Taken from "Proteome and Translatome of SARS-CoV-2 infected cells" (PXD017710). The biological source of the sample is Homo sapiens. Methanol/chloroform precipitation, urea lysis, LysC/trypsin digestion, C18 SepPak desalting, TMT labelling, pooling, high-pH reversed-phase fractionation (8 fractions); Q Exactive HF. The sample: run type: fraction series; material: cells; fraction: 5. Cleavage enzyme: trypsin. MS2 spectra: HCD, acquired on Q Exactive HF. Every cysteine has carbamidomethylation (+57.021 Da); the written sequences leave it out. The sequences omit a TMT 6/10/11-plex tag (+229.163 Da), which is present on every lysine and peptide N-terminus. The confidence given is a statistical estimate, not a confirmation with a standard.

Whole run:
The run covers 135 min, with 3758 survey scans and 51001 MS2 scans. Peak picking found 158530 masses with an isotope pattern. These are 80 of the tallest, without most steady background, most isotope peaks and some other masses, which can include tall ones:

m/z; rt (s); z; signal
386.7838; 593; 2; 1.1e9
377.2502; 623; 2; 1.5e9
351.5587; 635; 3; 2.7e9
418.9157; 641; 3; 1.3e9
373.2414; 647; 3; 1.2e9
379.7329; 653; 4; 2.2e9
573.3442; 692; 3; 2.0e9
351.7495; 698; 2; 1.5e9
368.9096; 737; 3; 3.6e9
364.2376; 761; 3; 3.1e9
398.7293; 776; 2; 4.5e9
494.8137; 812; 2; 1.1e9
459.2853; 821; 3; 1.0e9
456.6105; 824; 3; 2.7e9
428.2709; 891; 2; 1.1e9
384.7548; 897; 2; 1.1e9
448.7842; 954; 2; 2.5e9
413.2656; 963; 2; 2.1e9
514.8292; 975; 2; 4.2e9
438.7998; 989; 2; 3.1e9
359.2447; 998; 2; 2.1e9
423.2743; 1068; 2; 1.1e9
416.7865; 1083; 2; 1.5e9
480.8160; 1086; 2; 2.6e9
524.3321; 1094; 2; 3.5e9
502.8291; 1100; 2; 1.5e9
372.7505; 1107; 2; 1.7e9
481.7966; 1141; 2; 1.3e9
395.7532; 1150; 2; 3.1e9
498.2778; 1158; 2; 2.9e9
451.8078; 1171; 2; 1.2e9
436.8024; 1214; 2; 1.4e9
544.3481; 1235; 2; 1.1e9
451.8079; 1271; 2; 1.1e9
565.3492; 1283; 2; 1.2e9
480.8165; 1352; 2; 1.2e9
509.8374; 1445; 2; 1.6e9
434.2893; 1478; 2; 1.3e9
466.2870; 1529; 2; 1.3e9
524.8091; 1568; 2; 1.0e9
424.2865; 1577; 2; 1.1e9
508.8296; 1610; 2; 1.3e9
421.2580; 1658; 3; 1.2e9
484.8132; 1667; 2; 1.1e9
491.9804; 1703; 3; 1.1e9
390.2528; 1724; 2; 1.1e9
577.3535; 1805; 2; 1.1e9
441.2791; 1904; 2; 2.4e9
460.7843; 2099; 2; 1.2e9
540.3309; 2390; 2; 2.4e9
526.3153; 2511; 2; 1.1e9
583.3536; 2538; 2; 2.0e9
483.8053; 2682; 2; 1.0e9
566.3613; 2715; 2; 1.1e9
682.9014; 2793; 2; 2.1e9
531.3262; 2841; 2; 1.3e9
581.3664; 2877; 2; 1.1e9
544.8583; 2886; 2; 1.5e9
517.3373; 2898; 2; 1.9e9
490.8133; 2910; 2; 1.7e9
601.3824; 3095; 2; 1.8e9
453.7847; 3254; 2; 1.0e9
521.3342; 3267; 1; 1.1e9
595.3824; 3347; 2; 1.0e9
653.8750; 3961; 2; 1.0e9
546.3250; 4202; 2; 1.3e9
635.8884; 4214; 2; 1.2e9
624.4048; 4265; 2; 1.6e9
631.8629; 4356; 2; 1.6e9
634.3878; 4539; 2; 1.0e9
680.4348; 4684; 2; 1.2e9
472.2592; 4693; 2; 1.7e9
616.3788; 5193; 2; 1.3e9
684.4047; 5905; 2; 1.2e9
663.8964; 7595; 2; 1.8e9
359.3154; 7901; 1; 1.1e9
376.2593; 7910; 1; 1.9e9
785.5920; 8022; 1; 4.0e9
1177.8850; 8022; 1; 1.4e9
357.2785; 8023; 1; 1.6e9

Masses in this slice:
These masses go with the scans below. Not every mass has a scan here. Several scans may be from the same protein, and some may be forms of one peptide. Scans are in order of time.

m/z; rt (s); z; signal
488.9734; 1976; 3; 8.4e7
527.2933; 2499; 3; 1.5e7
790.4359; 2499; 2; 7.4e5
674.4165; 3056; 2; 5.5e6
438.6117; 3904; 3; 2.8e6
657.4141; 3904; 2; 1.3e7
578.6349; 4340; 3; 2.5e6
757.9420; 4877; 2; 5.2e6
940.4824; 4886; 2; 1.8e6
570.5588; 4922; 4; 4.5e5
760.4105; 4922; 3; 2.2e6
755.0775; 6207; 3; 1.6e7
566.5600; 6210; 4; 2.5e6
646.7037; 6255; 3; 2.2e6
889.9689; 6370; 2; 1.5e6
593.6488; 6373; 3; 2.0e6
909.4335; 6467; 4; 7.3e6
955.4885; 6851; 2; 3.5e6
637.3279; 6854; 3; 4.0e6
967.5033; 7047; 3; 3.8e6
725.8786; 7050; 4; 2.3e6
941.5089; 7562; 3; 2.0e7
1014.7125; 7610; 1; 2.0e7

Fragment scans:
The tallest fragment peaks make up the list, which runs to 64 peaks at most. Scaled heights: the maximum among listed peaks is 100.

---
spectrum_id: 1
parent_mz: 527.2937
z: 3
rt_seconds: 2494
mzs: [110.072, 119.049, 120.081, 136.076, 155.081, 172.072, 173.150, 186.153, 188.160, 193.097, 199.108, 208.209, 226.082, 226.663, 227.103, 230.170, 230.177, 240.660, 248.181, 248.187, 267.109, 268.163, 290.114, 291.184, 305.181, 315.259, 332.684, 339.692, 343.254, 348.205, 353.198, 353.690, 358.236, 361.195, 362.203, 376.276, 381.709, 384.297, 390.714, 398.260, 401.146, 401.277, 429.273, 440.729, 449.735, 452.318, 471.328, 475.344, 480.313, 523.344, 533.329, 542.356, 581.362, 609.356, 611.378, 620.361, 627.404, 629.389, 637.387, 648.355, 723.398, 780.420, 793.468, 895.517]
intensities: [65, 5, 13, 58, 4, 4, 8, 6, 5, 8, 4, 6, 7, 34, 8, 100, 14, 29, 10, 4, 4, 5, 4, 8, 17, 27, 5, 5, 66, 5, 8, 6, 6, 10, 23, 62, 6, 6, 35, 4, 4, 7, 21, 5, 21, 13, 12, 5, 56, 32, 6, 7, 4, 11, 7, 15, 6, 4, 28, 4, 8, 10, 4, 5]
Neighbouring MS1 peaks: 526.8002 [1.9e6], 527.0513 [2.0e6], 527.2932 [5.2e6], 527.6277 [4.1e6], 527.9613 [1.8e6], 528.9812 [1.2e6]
Candidate: IHENGYNFK - 99%
Protein: Serine/threonine-protein kinase Nek6 (NEK6, Q9HC98) (or a close relative)
Fragment matches: y1 (376.276); y2 (523.344); y3 (637.387); b1 (343.254); b2 (480.313); b2^2 (240.660); b3 (609.356); b3^2 (305.181); b4 (723.398); b4^2 (362.203); b5 (780.420); b5^2 (390.714); y3-17 (620.361); b4-18^2 (353.198); b4-17^2 (353.690); b5-18^2 (381.709); a1 (315.259); a2 (452.318); a3 (581.362); int(NG) (172.072); int(HE) (267.109); H immonium (110.072); F immonium (120.081); Y immonium (136.076); intact tag (230.170)

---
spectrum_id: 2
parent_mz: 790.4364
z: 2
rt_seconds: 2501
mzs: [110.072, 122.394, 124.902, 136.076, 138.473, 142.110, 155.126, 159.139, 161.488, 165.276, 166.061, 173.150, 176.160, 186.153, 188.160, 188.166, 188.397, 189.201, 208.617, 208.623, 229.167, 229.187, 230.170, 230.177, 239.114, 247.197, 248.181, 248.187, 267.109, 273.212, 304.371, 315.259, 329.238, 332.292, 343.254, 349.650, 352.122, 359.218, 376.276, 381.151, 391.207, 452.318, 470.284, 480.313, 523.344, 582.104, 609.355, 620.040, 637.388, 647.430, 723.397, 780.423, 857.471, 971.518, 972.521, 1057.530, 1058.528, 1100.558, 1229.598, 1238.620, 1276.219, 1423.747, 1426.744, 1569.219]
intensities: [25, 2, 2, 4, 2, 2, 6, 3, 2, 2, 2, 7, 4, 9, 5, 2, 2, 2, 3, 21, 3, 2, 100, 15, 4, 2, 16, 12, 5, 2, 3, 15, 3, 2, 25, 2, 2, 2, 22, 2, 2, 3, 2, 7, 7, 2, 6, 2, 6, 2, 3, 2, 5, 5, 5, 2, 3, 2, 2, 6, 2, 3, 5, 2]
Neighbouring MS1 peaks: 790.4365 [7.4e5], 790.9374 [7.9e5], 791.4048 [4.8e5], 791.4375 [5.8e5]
The same neutral mass as scan 1, at another charge and at about the same time. Shared peaks include scan 1's b1, b2, b3, b4, b5, y1, y2 and y3.
Candidate: IHENGYNFK - 99%
Protein: Serine/threonine-protein kinase Nek6 (NEK6, Q9HC98) (or a close relative)
Fragment matches: y1 (376.276); y2 (523.344); y3 (637.388); y5 (857.471); y6 (971.518); y7 (1100.558); b1 (343.254); b2 (480.313); b3 (609.355); b4 (723.397); b5 (780.423); b7 (1057.530); a1 (315.259); a2 (452.318); int(HEN) (381.151); H immonium (110.072); Y immonium (136.076); intact tag (230.170); y6+i (972.521); b7+i (1058.528)

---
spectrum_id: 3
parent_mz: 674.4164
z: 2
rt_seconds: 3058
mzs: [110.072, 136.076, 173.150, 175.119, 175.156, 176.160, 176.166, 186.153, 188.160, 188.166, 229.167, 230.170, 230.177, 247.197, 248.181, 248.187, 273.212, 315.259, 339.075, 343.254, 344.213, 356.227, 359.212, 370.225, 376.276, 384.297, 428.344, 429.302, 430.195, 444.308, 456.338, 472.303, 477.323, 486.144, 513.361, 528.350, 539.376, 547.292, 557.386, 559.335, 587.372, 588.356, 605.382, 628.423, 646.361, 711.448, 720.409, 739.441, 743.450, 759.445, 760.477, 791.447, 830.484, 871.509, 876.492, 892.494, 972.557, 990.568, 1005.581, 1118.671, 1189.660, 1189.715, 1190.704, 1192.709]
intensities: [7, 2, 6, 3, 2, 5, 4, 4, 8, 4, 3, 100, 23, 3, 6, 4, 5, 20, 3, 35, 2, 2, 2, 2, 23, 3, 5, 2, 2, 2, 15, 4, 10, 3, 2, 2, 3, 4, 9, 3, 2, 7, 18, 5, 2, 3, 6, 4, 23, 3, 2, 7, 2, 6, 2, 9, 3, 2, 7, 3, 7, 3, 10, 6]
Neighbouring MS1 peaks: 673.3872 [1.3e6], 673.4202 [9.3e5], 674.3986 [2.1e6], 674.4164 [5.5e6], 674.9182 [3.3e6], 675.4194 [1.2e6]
Candidate: LLTADQTK - 99%
Protein: Serine/threonine-protein kinase LMTK2 (LMTK2, Q8IWU2)
Fragment matches: y1 (376.276); y2 (477.323); y3 (605.382); y4 (720.409); y5 (791.447); y6 (892.494); y7 (1005.581); b1 (343.254); b2 (456.338); b3 (557.386); b4 (628.423); b5 (743.450); b6 (871.509); b7 (972.557); y3-18 (587.372); y3-17 (588.356); b3-18 (539.376); a1 (315.259); a2 (428.344); intact tag (230.170)

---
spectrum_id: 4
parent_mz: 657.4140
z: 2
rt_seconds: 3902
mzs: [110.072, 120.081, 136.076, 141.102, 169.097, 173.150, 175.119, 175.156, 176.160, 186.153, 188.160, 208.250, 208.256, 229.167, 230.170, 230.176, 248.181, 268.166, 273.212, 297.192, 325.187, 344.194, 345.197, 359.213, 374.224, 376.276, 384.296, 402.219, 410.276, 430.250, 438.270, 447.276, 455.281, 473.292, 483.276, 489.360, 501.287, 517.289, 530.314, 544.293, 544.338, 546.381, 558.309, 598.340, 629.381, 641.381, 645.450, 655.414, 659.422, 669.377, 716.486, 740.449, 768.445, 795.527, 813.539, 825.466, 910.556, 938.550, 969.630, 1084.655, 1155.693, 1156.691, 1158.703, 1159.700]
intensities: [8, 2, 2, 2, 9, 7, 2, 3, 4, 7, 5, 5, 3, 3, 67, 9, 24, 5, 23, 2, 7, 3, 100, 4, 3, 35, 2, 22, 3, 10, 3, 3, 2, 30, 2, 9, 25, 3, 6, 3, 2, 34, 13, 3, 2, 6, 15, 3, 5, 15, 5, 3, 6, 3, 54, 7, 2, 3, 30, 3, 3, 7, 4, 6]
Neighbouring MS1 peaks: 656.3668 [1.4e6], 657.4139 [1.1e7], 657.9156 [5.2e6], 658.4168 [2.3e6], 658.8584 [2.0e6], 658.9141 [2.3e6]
Candidate: N(deam)GVPAVGLK - 99%
Protein: Coatomer subunit alpha (COPA, P53621)
Fragment matches: y1 (376.276); y2 (489.360); y3 (546.381); y4 (645.450); y5 (716.486); y6 (813.539); y8 (969.630); b1 (345.197); b2 (402.219); b3 (501.287); b4 (598.340); b5 (669.377); b6 (768.445); b7 (825.466); b8 (938.550); b3-18 (483.276); a2 (374.224); a3 (473.292); a5 (641.381); a6 (740.449); a8 (910.556); int(PA-28) (141.102); int(PA) (169.097); int(VPA) (268.166); int(GVPA) (325.187); int(PAVGL) (438.270); intact tag (230.170)

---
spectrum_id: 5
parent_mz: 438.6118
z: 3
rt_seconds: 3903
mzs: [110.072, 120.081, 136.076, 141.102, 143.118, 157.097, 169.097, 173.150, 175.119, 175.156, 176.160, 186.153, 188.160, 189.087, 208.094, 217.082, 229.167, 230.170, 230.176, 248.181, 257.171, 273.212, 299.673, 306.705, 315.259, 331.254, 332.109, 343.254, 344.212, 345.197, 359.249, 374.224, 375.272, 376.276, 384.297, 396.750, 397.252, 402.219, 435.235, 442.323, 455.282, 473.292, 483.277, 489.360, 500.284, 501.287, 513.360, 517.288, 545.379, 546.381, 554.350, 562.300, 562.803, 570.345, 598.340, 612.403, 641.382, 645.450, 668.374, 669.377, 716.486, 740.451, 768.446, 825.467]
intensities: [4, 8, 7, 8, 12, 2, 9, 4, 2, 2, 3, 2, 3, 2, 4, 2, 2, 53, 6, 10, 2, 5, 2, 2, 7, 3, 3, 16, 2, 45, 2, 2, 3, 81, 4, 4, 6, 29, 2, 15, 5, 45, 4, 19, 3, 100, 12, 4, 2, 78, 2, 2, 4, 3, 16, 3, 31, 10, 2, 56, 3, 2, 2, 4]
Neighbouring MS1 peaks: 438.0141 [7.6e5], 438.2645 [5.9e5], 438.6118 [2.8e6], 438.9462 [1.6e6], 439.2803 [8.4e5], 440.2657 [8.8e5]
Same neutral mass as scan 4, at another charge and at about the same time. Recurring here: that scan's b5, b6, b7, y1, y2, y3, y4 and y5.
Candidate: N(deam)GVPAVGLK - 99%
Protein: Coatomer subunit alpha (COPA, P53621)
Fragment matches: y1 (376.276); y2 (489.360); y3 (546.381); y4 (645.450); y5 (716.486); b1 (345.197); b2 (402.219); b3 (501.287); b4 (598.340); b5 (669.377); b6 (768.446); b7 (825.467); y1-17 (359.249); b3-18 (483.277); a2 (374.224); a3 (473.292); a4 (570.345); a5 (641.382); a6 (740.451); int(PA-28) (141.102); int(GV) (157.097); int(PA) (169.097); intact tag (230.170)

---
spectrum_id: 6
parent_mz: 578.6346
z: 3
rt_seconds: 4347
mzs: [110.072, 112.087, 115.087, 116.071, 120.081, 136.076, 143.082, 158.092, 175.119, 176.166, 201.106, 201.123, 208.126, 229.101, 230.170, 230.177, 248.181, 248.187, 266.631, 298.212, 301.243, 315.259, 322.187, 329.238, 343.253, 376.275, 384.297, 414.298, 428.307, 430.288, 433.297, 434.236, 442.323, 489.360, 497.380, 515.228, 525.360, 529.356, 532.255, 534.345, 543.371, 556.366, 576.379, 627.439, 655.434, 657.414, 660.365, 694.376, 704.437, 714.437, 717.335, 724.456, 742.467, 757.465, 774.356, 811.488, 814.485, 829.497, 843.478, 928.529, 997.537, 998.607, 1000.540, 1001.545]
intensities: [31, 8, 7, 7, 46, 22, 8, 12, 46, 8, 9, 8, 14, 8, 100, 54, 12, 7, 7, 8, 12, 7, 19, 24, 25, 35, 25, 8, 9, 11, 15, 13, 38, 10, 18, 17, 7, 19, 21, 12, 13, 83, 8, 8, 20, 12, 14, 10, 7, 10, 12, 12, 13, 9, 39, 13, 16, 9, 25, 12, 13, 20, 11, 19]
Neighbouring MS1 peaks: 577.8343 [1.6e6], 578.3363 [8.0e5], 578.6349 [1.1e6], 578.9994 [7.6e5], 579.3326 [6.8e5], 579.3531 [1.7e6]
Candidate: LVNVSSMGGGAPMER - 99%
Protein: 17-beta-hydroxysteroid dehydrogenase type 2 (HSD17B2, P37059)
Fragment matches: y1 (175.119); y4 (532.255); y4^2 (266.631); y7 (717.335); y8 (774.356); b1 (343.253); b2 (442.323); b3 (556.366); b4 (655.434); b5 (742.467); b6 (829.497); y1-17 (158.092); y4-17 (515.228); b5-18 (724.456); b6-18 (811.488); b8-17 (1000.540); a1 (315.259); a4 (627.439); R-17 immonium (112.087); intact tag (230.170)

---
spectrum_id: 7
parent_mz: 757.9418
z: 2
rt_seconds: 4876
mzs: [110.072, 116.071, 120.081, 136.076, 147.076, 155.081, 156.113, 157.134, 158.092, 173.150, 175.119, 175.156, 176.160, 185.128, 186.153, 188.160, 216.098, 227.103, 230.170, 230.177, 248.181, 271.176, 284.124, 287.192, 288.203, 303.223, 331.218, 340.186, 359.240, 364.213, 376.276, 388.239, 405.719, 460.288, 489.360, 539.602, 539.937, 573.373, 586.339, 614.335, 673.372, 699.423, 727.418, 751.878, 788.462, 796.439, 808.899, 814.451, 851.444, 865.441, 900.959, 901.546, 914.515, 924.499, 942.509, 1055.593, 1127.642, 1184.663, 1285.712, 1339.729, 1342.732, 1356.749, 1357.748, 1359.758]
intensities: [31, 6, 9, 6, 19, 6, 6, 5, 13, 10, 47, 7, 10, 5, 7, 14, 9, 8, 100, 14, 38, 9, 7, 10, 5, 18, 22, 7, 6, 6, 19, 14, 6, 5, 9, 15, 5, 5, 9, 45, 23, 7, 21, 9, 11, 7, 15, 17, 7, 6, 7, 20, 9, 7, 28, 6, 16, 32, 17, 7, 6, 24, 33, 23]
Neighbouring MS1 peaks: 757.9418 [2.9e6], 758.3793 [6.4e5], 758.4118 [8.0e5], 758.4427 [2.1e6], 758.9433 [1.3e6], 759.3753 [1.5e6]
Candidate: TGPELSQLTALR - 99%
Protein: Serine/threonine-protein kinase LMTK2 (LMTK2, Q8IWU2)
Fragment matches: y1 (175.119); y2 (288.203); y3 (359.240); y4 (460.288); y5 (573.373); y7 (788.462); y8 (901.546); y10 (1127.642); y11 (1184.663); b1 (331.218); b2 (388.239); b4 (614.335); b5 (727.418); b6 (814.451); b7 (942.509); b8 (1055.593); y1-17 (158.092); y2-17 (271.176); b6-18 (796.439); b7-18 (924.499); a1 (303.223); a4 (586.339); a5 (699.423); a7 (914.515); int(GPE) (284.124); int(PEL) (340.186); intact tag (230.170)

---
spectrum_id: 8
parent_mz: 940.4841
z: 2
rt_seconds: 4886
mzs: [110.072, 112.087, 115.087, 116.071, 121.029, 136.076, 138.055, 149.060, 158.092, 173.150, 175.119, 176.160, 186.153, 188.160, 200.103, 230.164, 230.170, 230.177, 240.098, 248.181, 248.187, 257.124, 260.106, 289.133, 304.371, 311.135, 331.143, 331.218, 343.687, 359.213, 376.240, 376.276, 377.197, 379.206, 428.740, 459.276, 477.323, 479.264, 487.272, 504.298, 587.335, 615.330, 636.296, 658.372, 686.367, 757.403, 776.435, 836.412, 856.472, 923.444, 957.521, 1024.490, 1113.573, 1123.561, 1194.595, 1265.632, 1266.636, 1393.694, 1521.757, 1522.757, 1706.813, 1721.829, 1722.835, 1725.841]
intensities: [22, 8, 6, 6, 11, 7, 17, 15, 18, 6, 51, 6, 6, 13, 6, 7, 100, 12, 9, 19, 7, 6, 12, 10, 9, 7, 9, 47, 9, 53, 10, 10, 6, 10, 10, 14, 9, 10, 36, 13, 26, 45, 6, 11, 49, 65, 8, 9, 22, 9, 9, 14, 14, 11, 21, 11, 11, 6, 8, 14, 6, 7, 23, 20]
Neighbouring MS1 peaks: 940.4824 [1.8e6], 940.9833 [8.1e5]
Candidate: EQQAAVTSSIMQAMR - 99%
Protein: Enhancer of mRNA-decapping protein 4 (EDC4, Q6P2E9)
Fragment matches: y1 (175.119); y3 (377.197); y5 (636.296); y7 (836.412); y8 (923.444); y9 (1024.490); y10 (1123.561); y11 (1194.595); y12 (1265.632); y13 (1393.694); y14 (1521.757); b1 (359.213); b2 (487.272); b3 (615.330); b4 (686.367); b5 (757.403); b6 (856.472); b7 (957.521); y1-17 (158.092); y2-17 (289.133); b9-18 (1113.573); a1 (331.218); a2 (459.276); a3 (587.335); a4 (658.372); int(QA) (200.103); int(QQ) (257.124); int(MQ) (260.106); int(MQA) (331.143); R-17 immonium (112.087); intact tag (230.170); y12+i (1266.636); y14+i (1522.757)

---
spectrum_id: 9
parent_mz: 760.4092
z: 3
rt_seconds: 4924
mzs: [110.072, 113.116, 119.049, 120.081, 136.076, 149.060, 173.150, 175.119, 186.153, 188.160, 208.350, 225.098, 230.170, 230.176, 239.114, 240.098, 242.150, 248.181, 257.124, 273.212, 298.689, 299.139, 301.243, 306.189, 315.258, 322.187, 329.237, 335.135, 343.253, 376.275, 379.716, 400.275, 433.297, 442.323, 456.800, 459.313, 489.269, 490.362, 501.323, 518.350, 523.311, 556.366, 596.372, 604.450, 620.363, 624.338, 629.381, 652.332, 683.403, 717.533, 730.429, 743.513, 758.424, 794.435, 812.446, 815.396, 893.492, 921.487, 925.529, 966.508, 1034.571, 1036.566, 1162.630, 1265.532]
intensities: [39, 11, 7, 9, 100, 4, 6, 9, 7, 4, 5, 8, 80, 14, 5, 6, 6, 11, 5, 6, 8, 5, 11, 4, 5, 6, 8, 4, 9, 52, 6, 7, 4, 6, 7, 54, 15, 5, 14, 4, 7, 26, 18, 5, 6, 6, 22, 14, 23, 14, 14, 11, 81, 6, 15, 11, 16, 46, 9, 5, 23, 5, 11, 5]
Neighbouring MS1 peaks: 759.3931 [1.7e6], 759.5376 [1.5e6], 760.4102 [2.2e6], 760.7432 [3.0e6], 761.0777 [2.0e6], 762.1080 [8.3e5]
Candidate: LGTQEYLQQLESHM(ox)K - 99%
Protein: Enhancer of mRNA-decapping protein 4 (EDC4, Q6P2E9)
Fragment matches: y1 (376.275); y2 (523.311); b1 (343.253); b2 (400.275); b3 (501.323); b4 (629.381); b5 (758.424); b6 (921.487); b7 (1034.571); b8 (1162.630); y2-64 (459.313); y3-64 (596.372); y4-64 (683.403); y5-64 (812.446); y6-64 (925.529); a1 (315.258); a5 (730.429); a6 (893.492); int(SH) (225.098); int(LQ) (242.150); int(QQ) (257.124); H immonium (110.072); Y immonium (136.076); intact tag (230.170)

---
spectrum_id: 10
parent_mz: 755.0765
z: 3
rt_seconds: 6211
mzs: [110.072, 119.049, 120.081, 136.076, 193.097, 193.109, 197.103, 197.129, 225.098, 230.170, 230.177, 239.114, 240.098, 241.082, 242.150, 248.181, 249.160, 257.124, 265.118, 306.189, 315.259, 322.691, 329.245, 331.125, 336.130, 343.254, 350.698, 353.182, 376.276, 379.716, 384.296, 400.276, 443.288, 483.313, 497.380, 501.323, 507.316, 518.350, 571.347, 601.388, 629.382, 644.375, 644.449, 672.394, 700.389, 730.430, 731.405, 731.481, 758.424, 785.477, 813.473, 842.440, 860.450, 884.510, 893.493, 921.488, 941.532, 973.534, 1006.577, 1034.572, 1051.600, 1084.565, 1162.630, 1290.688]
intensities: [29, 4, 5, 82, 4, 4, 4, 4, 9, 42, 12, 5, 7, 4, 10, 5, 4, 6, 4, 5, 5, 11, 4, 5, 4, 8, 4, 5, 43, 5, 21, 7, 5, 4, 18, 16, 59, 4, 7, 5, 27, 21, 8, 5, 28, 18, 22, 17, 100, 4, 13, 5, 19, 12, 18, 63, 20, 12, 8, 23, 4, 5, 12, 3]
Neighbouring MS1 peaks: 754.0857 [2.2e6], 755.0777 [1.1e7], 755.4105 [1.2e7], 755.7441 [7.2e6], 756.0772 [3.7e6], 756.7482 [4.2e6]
Against scan 9, the neutral mass is about 16.00 Da lighter. The peaks in common include that scan's b2, b3, b4, b5, b6, b7, b8 and y1. Shifted by that mass: that scan's y2 to 507.316.
Candidate: LGTQEYLQQLESHMK - 99%
Protein: Enhancer of mRNA-decapping protein 4 (EDC4, Q6P2E9)
Fragment matches: y1 (376.276); y2 (507.316); y3 (644.375); y3^2 (322.691); y4 (731.405); y5 (860.450); y6 (973.534); b1 (343.254); b2 (400.276); b3 (501.323); b4 (629.382); b5 (758.424); b6 (921.488); b7 (1034.572); b8 (1162.630); b9 (1290.688); y5-18 (842.440); y7-17 (1084.565); b3-18 (483.313); a1 (315.259); a4 (601.388); a5 (730.430); a6 (893.493); a7 (1006.577); int(SH-28) (197.103); int(SH) (225.098); int(LQ) (242.150); int(QQ) (257.124); H immonium (110.072); Y immonium (136.076); intact tag (230.170)

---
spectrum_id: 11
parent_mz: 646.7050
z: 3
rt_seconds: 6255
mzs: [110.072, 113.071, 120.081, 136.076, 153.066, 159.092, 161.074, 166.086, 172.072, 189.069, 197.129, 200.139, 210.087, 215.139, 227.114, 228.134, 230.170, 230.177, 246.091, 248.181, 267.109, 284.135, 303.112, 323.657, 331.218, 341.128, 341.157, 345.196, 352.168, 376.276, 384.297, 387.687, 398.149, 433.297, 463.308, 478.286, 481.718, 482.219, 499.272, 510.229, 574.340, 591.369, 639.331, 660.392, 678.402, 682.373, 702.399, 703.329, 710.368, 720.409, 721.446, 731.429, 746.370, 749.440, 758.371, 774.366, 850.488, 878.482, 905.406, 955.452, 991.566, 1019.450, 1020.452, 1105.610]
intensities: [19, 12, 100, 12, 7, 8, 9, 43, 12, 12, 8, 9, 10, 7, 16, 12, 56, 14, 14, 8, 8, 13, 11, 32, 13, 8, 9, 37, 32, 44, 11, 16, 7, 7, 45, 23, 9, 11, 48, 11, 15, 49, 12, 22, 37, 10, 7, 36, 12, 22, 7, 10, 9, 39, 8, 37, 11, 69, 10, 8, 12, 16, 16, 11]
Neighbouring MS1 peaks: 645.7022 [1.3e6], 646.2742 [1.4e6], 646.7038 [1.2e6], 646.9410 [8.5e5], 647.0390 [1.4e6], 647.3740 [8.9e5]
Candidate: TFLSAELNLEQSK - 99%
Protein: SLIT-ROBO Rho GTPase-activating protein 2 (SRGAP2, O75044) (or a close relative)
Fragment matches: y1 (376.276); y2 (463.308); y4 (720.409); b1 (331.218); b2 (478.286); b3 (591.369); b4 (678.402); b5 (749.440); b6 (878.482); b7 (991.566); b8 (1105.610); y3-17 (574.340); y4-18 (702.399); b4-18 (660.392); b5-18 (731.429); a5 (721.446); a6 (850.488); int(LN-28) (200.139); int(LN) (228.134); F immonium (120.081); intact tag (230.170)

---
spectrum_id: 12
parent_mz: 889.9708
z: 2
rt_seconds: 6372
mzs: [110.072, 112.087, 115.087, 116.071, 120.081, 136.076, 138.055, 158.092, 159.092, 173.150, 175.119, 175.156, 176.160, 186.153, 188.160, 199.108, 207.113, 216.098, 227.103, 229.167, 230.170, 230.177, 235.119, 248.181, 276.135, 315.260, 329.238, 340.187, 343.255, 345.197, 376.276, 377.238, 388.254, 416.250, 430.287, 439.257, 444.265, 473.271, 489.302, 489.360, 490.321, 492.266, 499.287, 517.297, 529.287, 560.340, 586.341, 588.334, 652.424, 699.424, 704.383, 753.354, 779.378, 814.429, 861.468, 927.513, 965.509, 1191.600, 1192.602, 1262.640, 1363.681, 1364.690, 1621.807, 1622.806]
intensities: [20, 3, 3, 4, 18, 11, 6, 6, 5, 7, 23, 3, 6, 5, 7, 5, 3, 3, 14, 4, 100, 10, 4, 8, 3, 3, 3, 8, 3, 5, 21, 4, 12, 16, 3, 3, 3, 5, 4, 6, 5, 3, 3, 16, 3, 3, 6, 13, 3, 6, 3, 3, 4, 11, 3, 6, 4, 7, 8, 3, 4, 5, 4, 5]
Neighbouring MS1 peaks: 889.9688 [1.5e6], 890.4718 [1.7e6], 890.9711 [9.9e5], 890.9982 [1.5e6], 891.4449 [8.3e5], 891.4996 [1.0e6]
Candidate: WTAPELVTSFQDR - 99%
Protein: Serine/threonine-protein kinase LMTK2 (LMTK2, Q8IWU2)
Fragment matches: y1 (175.119); y6 (753.354); y8 (965.509); y10 (1191.600); y11 (1262.640); y12 (1363.681); b1 (416.250); b2 (517.297); b3 (588.334); b5 (814.429); b6 (927.513); y1-17 (158.092); b2-18 (499.287); a1 (388.254); a2 (489.302); a3 (560.340); int(PEL) (340.187); int(PELV) (439.257); R-17 immonium (112.087); F immonium (120.081); W immonium (159.092); intact tag (230.170); y10+i (1192.602); y12+i (1364.690)

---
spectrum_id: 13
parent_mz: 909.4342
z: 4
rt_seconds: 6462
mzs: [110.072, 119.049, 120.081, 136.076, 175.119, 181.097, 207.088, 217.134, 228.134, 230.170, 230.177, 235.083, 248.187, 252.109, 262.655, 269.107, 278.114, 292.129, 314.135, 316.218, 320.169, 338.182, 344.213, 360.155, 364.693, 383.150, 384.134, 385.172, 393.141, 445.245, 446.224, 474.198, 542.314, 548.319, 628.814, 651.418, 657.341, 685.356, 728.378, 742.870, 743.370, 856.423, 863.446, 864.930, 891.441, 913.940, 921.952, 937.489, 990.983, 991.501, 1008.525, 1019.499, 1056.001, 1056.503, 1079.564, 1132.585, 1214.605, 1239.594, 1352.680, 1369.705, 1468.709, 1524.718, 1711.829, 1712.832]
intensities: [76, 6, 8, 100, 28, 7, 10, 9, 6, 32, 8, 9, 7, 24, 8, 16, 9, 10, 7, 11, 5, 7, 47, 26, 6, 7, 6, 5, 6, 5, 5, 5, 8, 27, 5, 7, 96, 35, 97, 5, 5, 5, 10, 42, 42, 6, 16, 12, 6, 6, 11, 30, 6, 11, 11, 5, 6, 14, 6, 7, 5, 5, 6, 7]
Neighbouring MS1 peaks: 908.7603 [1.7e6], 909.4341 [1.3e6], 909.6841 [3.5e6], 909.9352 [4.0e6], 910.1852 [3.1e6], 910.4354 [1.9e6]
Candidate: NPTDAYQLNYDMHNPFDICAASYRPIYR - 99%
Protein: Coatomer subunit alpha (COPA, P53621)
Fragment matches: y1 (175.119); y2 (338.182); y4 (548.319); y10^2 (628.814); y11 (1369.705); y11^2 (685.356); y12^2 (742.870); y14^2 (864.930); y15^2 (921.952); y17^2 (1056.001); b1 (344.213); b3 (542.314); b4 (657.341); b5 (728.378); b6 (891.441); b7 (1019.499); b8 (1132.585); b11 (1524.718); y7-17 (937.489); y8-17 (1008.525); y9-17 (1079.564); y10-17 (1239.594); y11-17 (1352.680); y14-17 (1711.829); y14-17^2 (856.423); a1 (316.218); a6 (863.446); a7 (991.501); int(LN) (228.134); int(HN) (252.109); int(MH) (269.107); int(NY) (278.114); int(YQ) (292.129); int(PTD) (314.135); int(PFD) (360.155); int(MHN) (383.150); int(DMH) (384.134); int(PTDA) (385.172); int(NYD) (393.141); int(NPFD) (474.198); H immonium (110.072); F immonium (120.081); Y immonium (136.076); intact tag (230.170); y12^2+i (743.370); y17^2+i (1056.503); y14-17+i (1712.832)

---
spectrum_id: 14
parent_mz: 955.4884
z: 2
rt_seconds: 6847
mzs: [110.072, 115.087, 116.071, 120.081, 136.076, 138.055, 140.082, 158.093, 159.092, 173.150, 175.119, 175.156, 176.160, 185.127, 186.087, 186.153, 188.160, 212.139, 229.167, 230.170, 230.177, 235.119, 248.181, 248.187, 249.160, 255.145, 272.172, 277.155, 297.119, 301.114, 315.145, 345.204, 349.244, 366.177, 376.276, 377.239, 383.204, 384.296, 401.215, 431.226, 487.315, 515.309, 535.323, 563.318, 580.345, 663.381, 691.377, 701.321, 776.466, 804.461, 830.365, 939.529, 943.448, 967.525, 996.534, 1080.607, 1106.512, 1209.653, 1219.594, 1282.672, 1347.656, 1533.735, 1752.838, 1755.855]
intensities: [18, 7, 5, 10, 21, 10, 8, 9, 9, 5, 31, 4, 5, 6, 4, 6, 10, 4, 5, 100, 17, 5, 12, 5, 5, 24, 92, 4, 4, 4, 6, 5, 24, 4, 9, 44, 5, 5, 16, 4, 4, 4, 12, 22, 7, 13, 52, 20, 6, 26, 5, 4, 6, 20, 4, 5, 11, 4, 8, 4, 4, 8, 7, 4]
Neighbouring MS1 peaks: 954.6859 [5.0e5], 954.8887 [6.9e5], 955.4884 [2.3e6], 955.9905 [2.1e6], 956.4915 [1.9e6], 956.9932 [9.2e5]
Candidate: FWQIYIEGQDEPR - 99%
Protein: Enhancer of mRNA-decapping protein 4 (EDC4, Q6P2E9)
Fragment matches: y1 (175.119); y2 (272.172); y3 (401.215); y6 (701.321); y7 (830.365); y8 (943.448); y9 (1106.512); y10 (1219.594); y11 (1347.656); y12 (1533.735); b1 (377.239); b2 (563.318); b3 (691.377); b4 (804.461); b5 (967.525); b6 (1080.607); b7 (1209.653); y1-17 (158.093); y2-17 (255.145); y3-18 (383.204); a1 (349.244); a2 (535.323); a3 (663.381); a4 (776.466); a5 (939.529); int(GQ) (186.087); int(IY-28) (249.160); int(IY) (277.155); int(GQD) (301.114); int(WQ) (315.145); F immonium (120.081); Y immonium (136.076); W immonium (159.092); intact tag (230.170)

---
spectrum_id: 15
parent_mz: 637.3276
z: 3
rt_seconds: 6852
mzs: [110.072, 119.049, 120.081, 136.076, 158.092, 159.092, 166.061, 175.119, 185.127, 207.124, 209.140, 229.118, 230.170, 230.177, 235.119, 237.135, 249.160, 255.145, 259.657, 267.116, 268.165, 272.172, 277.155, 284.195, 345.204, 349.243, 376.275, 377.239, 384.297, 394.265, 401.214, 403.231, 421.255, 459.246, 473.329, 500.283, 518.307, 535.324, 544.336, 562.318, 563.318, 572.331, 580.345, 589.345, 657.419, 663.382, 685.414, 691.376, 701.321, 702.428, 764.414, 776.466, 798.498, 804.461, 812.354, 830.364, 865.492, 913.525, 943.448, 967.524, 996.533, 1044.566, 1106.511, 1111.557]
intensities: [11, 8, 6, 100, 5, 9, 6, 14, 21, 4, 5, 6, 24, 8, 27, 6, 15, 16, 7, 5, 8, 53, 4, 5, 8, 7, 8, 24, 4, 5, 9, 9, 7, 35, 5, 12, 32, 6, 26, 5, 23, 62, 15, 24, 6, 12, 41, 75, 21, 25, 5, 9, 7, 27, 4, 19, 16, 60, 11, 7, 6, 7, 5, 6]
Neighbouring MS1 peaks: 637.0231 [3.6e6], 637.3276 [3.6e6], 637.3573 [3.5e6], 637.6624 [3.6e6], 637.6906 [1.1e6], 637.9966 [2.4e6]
The same neutral mass as scan 14, in a different charge state and at about the same time. The peaks in common include that scan's b5, y1, y2, y3, y6, y7, y8 and y9.
Candidate: FWQIYIEGQDEPR - 99%
Protein: Enhancer of mRNA-decapping protein 4 (EDC4, Q6P2E9)
Fragment matches: y1 (175.119); y2 (272.172); y3 (401.214); y6 (701.321); y7 (830.364); y8 (943.448); y9 (1106.511); b1 (377.239); b2 (563.318); b3 (691.376); b4 (804.461); b5 (967.524); y1-17 (158.092); y2-17 (255.145); y7-18 (812.354); a1 (349.243); a2 (535.324); a3 (663.382); a4 (776.466); int(IY-28) (249.160); int(IY) (277.155); F immonium (120.081); Y immonium (136.076); W immonium (159.092); intact tag (230.170)

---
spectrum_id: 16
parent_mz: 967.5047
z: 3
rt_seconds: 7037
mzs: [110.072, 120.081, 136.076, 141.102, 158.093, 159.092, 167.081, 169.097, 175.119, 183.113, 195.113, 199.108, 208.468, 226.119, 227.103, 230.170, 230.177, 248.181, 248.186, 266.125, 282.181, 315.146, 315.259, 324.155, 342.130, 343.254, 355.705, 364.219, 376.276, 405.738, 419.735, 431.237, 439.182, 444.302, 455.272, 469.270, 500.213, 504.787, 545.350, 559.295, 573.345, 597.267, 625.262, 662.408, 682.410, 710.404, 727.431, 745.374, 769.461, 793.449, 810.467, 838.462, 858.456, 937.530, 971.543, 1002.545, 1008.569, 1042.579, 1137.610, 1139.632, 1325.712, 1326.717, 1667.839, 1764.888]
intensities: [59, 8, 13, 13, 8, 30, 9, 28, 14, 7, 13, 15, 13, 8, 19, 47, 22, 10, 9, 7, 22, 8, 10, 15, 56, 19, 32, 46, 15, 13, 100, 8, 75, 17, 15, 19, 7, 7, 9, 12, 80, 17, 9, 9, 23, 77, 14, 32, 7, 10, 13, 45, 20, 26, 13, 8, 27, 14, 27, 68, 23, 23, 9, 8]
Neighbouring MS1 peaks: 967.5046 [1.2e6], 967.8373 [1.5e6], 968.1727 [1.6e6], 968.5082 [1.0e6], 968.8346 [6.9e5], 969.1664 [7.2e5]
Candidate: LTEHQVAEPPEDWPALIWQQQR - 99%
Protein: Enhancer of mRNA-decapping protein 4 (EDC4, Q6P2E9)
Fragment matches: y1 (175.119); y3 (431.237); y4 (559.295); y5 (745.374); y6 (858.456); y7 (971.543); y8 (1042.579); y9 (1139.632); y10 (1325.712); b1 (343.254); b2 (444.302); b3 (573.345); b4 (710.404); b4^2 (355.705); b5 (838.462); b5^2 (419.735); b6 (937.530); b6^2 (469.270); b7 (1008.569); b7^2 (504.787); b8 (1137.610); y1-17 (158.093); a1 (315.259); a3 (545.350); a4 (682.410); a5 (810.467); int(PA-28) (141.102); int(PA) (169.097); int(PP) (195.113); int(EP-28) (199.108); int(EP) (227.103); int(HQ) (266.125); int(PAL) (282.181); int(WQ) (315.146); int(EPP) (324.155); int(PED) (342.130); int(PPED) (439.182); int(PPEDW) (625.262); H immonium (110.072); W immonium (159.092); intact tag (230.170); y10+i (1326.717)

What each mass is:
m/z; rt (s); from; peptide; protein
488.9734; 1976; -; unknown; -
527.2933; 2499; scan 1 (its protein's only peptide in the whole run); IHENGYNFK; NEK6 (or a close relative) (rests on one peptide)
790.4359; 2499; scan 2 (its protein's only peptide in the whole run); IHENGYNFK; NEK6 (or a close relative) (rests on one peptide)
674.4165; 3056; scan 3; LLTADQTK; LMTK2
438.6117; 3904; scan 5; N(deam)GVPAVGLK; COPA
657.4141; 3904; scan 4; N(deam)GVPAVGLK; COPA
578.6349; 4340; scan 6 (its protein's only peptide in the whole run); LVNVSSMGGGAPMER; HSD17B2 (rests on one peptide)
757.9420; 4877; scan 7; TGPELSQLTALR; LMTK2
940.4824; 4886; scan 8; EQQAAVTSSIMQAMR; EDC4
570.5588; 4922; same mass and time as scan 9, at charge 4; LGTQEYLQQLESHM(ox)K; EDC4
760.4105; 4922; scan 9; LGTQEYLQQLESHM(ox)K; EDC4
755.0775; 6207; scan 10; LGTQEYLQQLESHMK; EDC4
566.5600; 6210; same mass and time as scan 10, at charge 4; LGTQEYLQQLESHMK; EDC4
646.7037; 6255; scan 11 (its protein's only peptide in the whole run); TFLSAELNLEQSK; SRGAP2 (or a close relative) (rests on one peptide)
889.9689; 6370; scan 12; WTAPELVTSFQDR; LMTK2
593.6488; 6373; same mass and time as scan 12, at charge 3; WTAPELVTSFQDR; LMTK2
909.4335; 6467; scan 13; NPTDAYQLNYDMHNPFDICAASYRPIYR; COPA
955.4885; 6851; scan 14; FWQIYIEGQDEPR; EDC4
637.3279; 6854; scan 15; FWQIYIEGQDEPR; EDC4
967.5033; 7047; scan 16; LTEHQVAEPPEDWPALIWQQQR; EDC4
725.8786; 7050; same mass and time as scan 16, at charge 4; LTEHQVAEPPEDWPALIWQQQR; EDC4
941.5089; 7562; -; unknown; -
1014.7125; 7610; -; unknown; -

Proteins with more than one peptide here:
- Scans 3, 7 and 12: 3 peptides of Serine/threonine-protein kinase LMTK2 (LMTK2, Q8IWU2). These scans cover residues 308-328 and 582-593 of its 1503 residues.
- Scans 4, 5 and 13: 2 peptides of Coatomer subunit alpha (COPA, P53621). These scans cover residues 994-1002 and 1151-1178 of its 1224 residues.
- Scans 8, 9, 10, 14, 15 and 16: 4 peptides of Enhancer of mRNA-decapping protein 4 (EDC4, Q6P2E9). These scans cover residues 323-335, 938-959, 1143-1157 and 1233-1247 of its 1401 residues.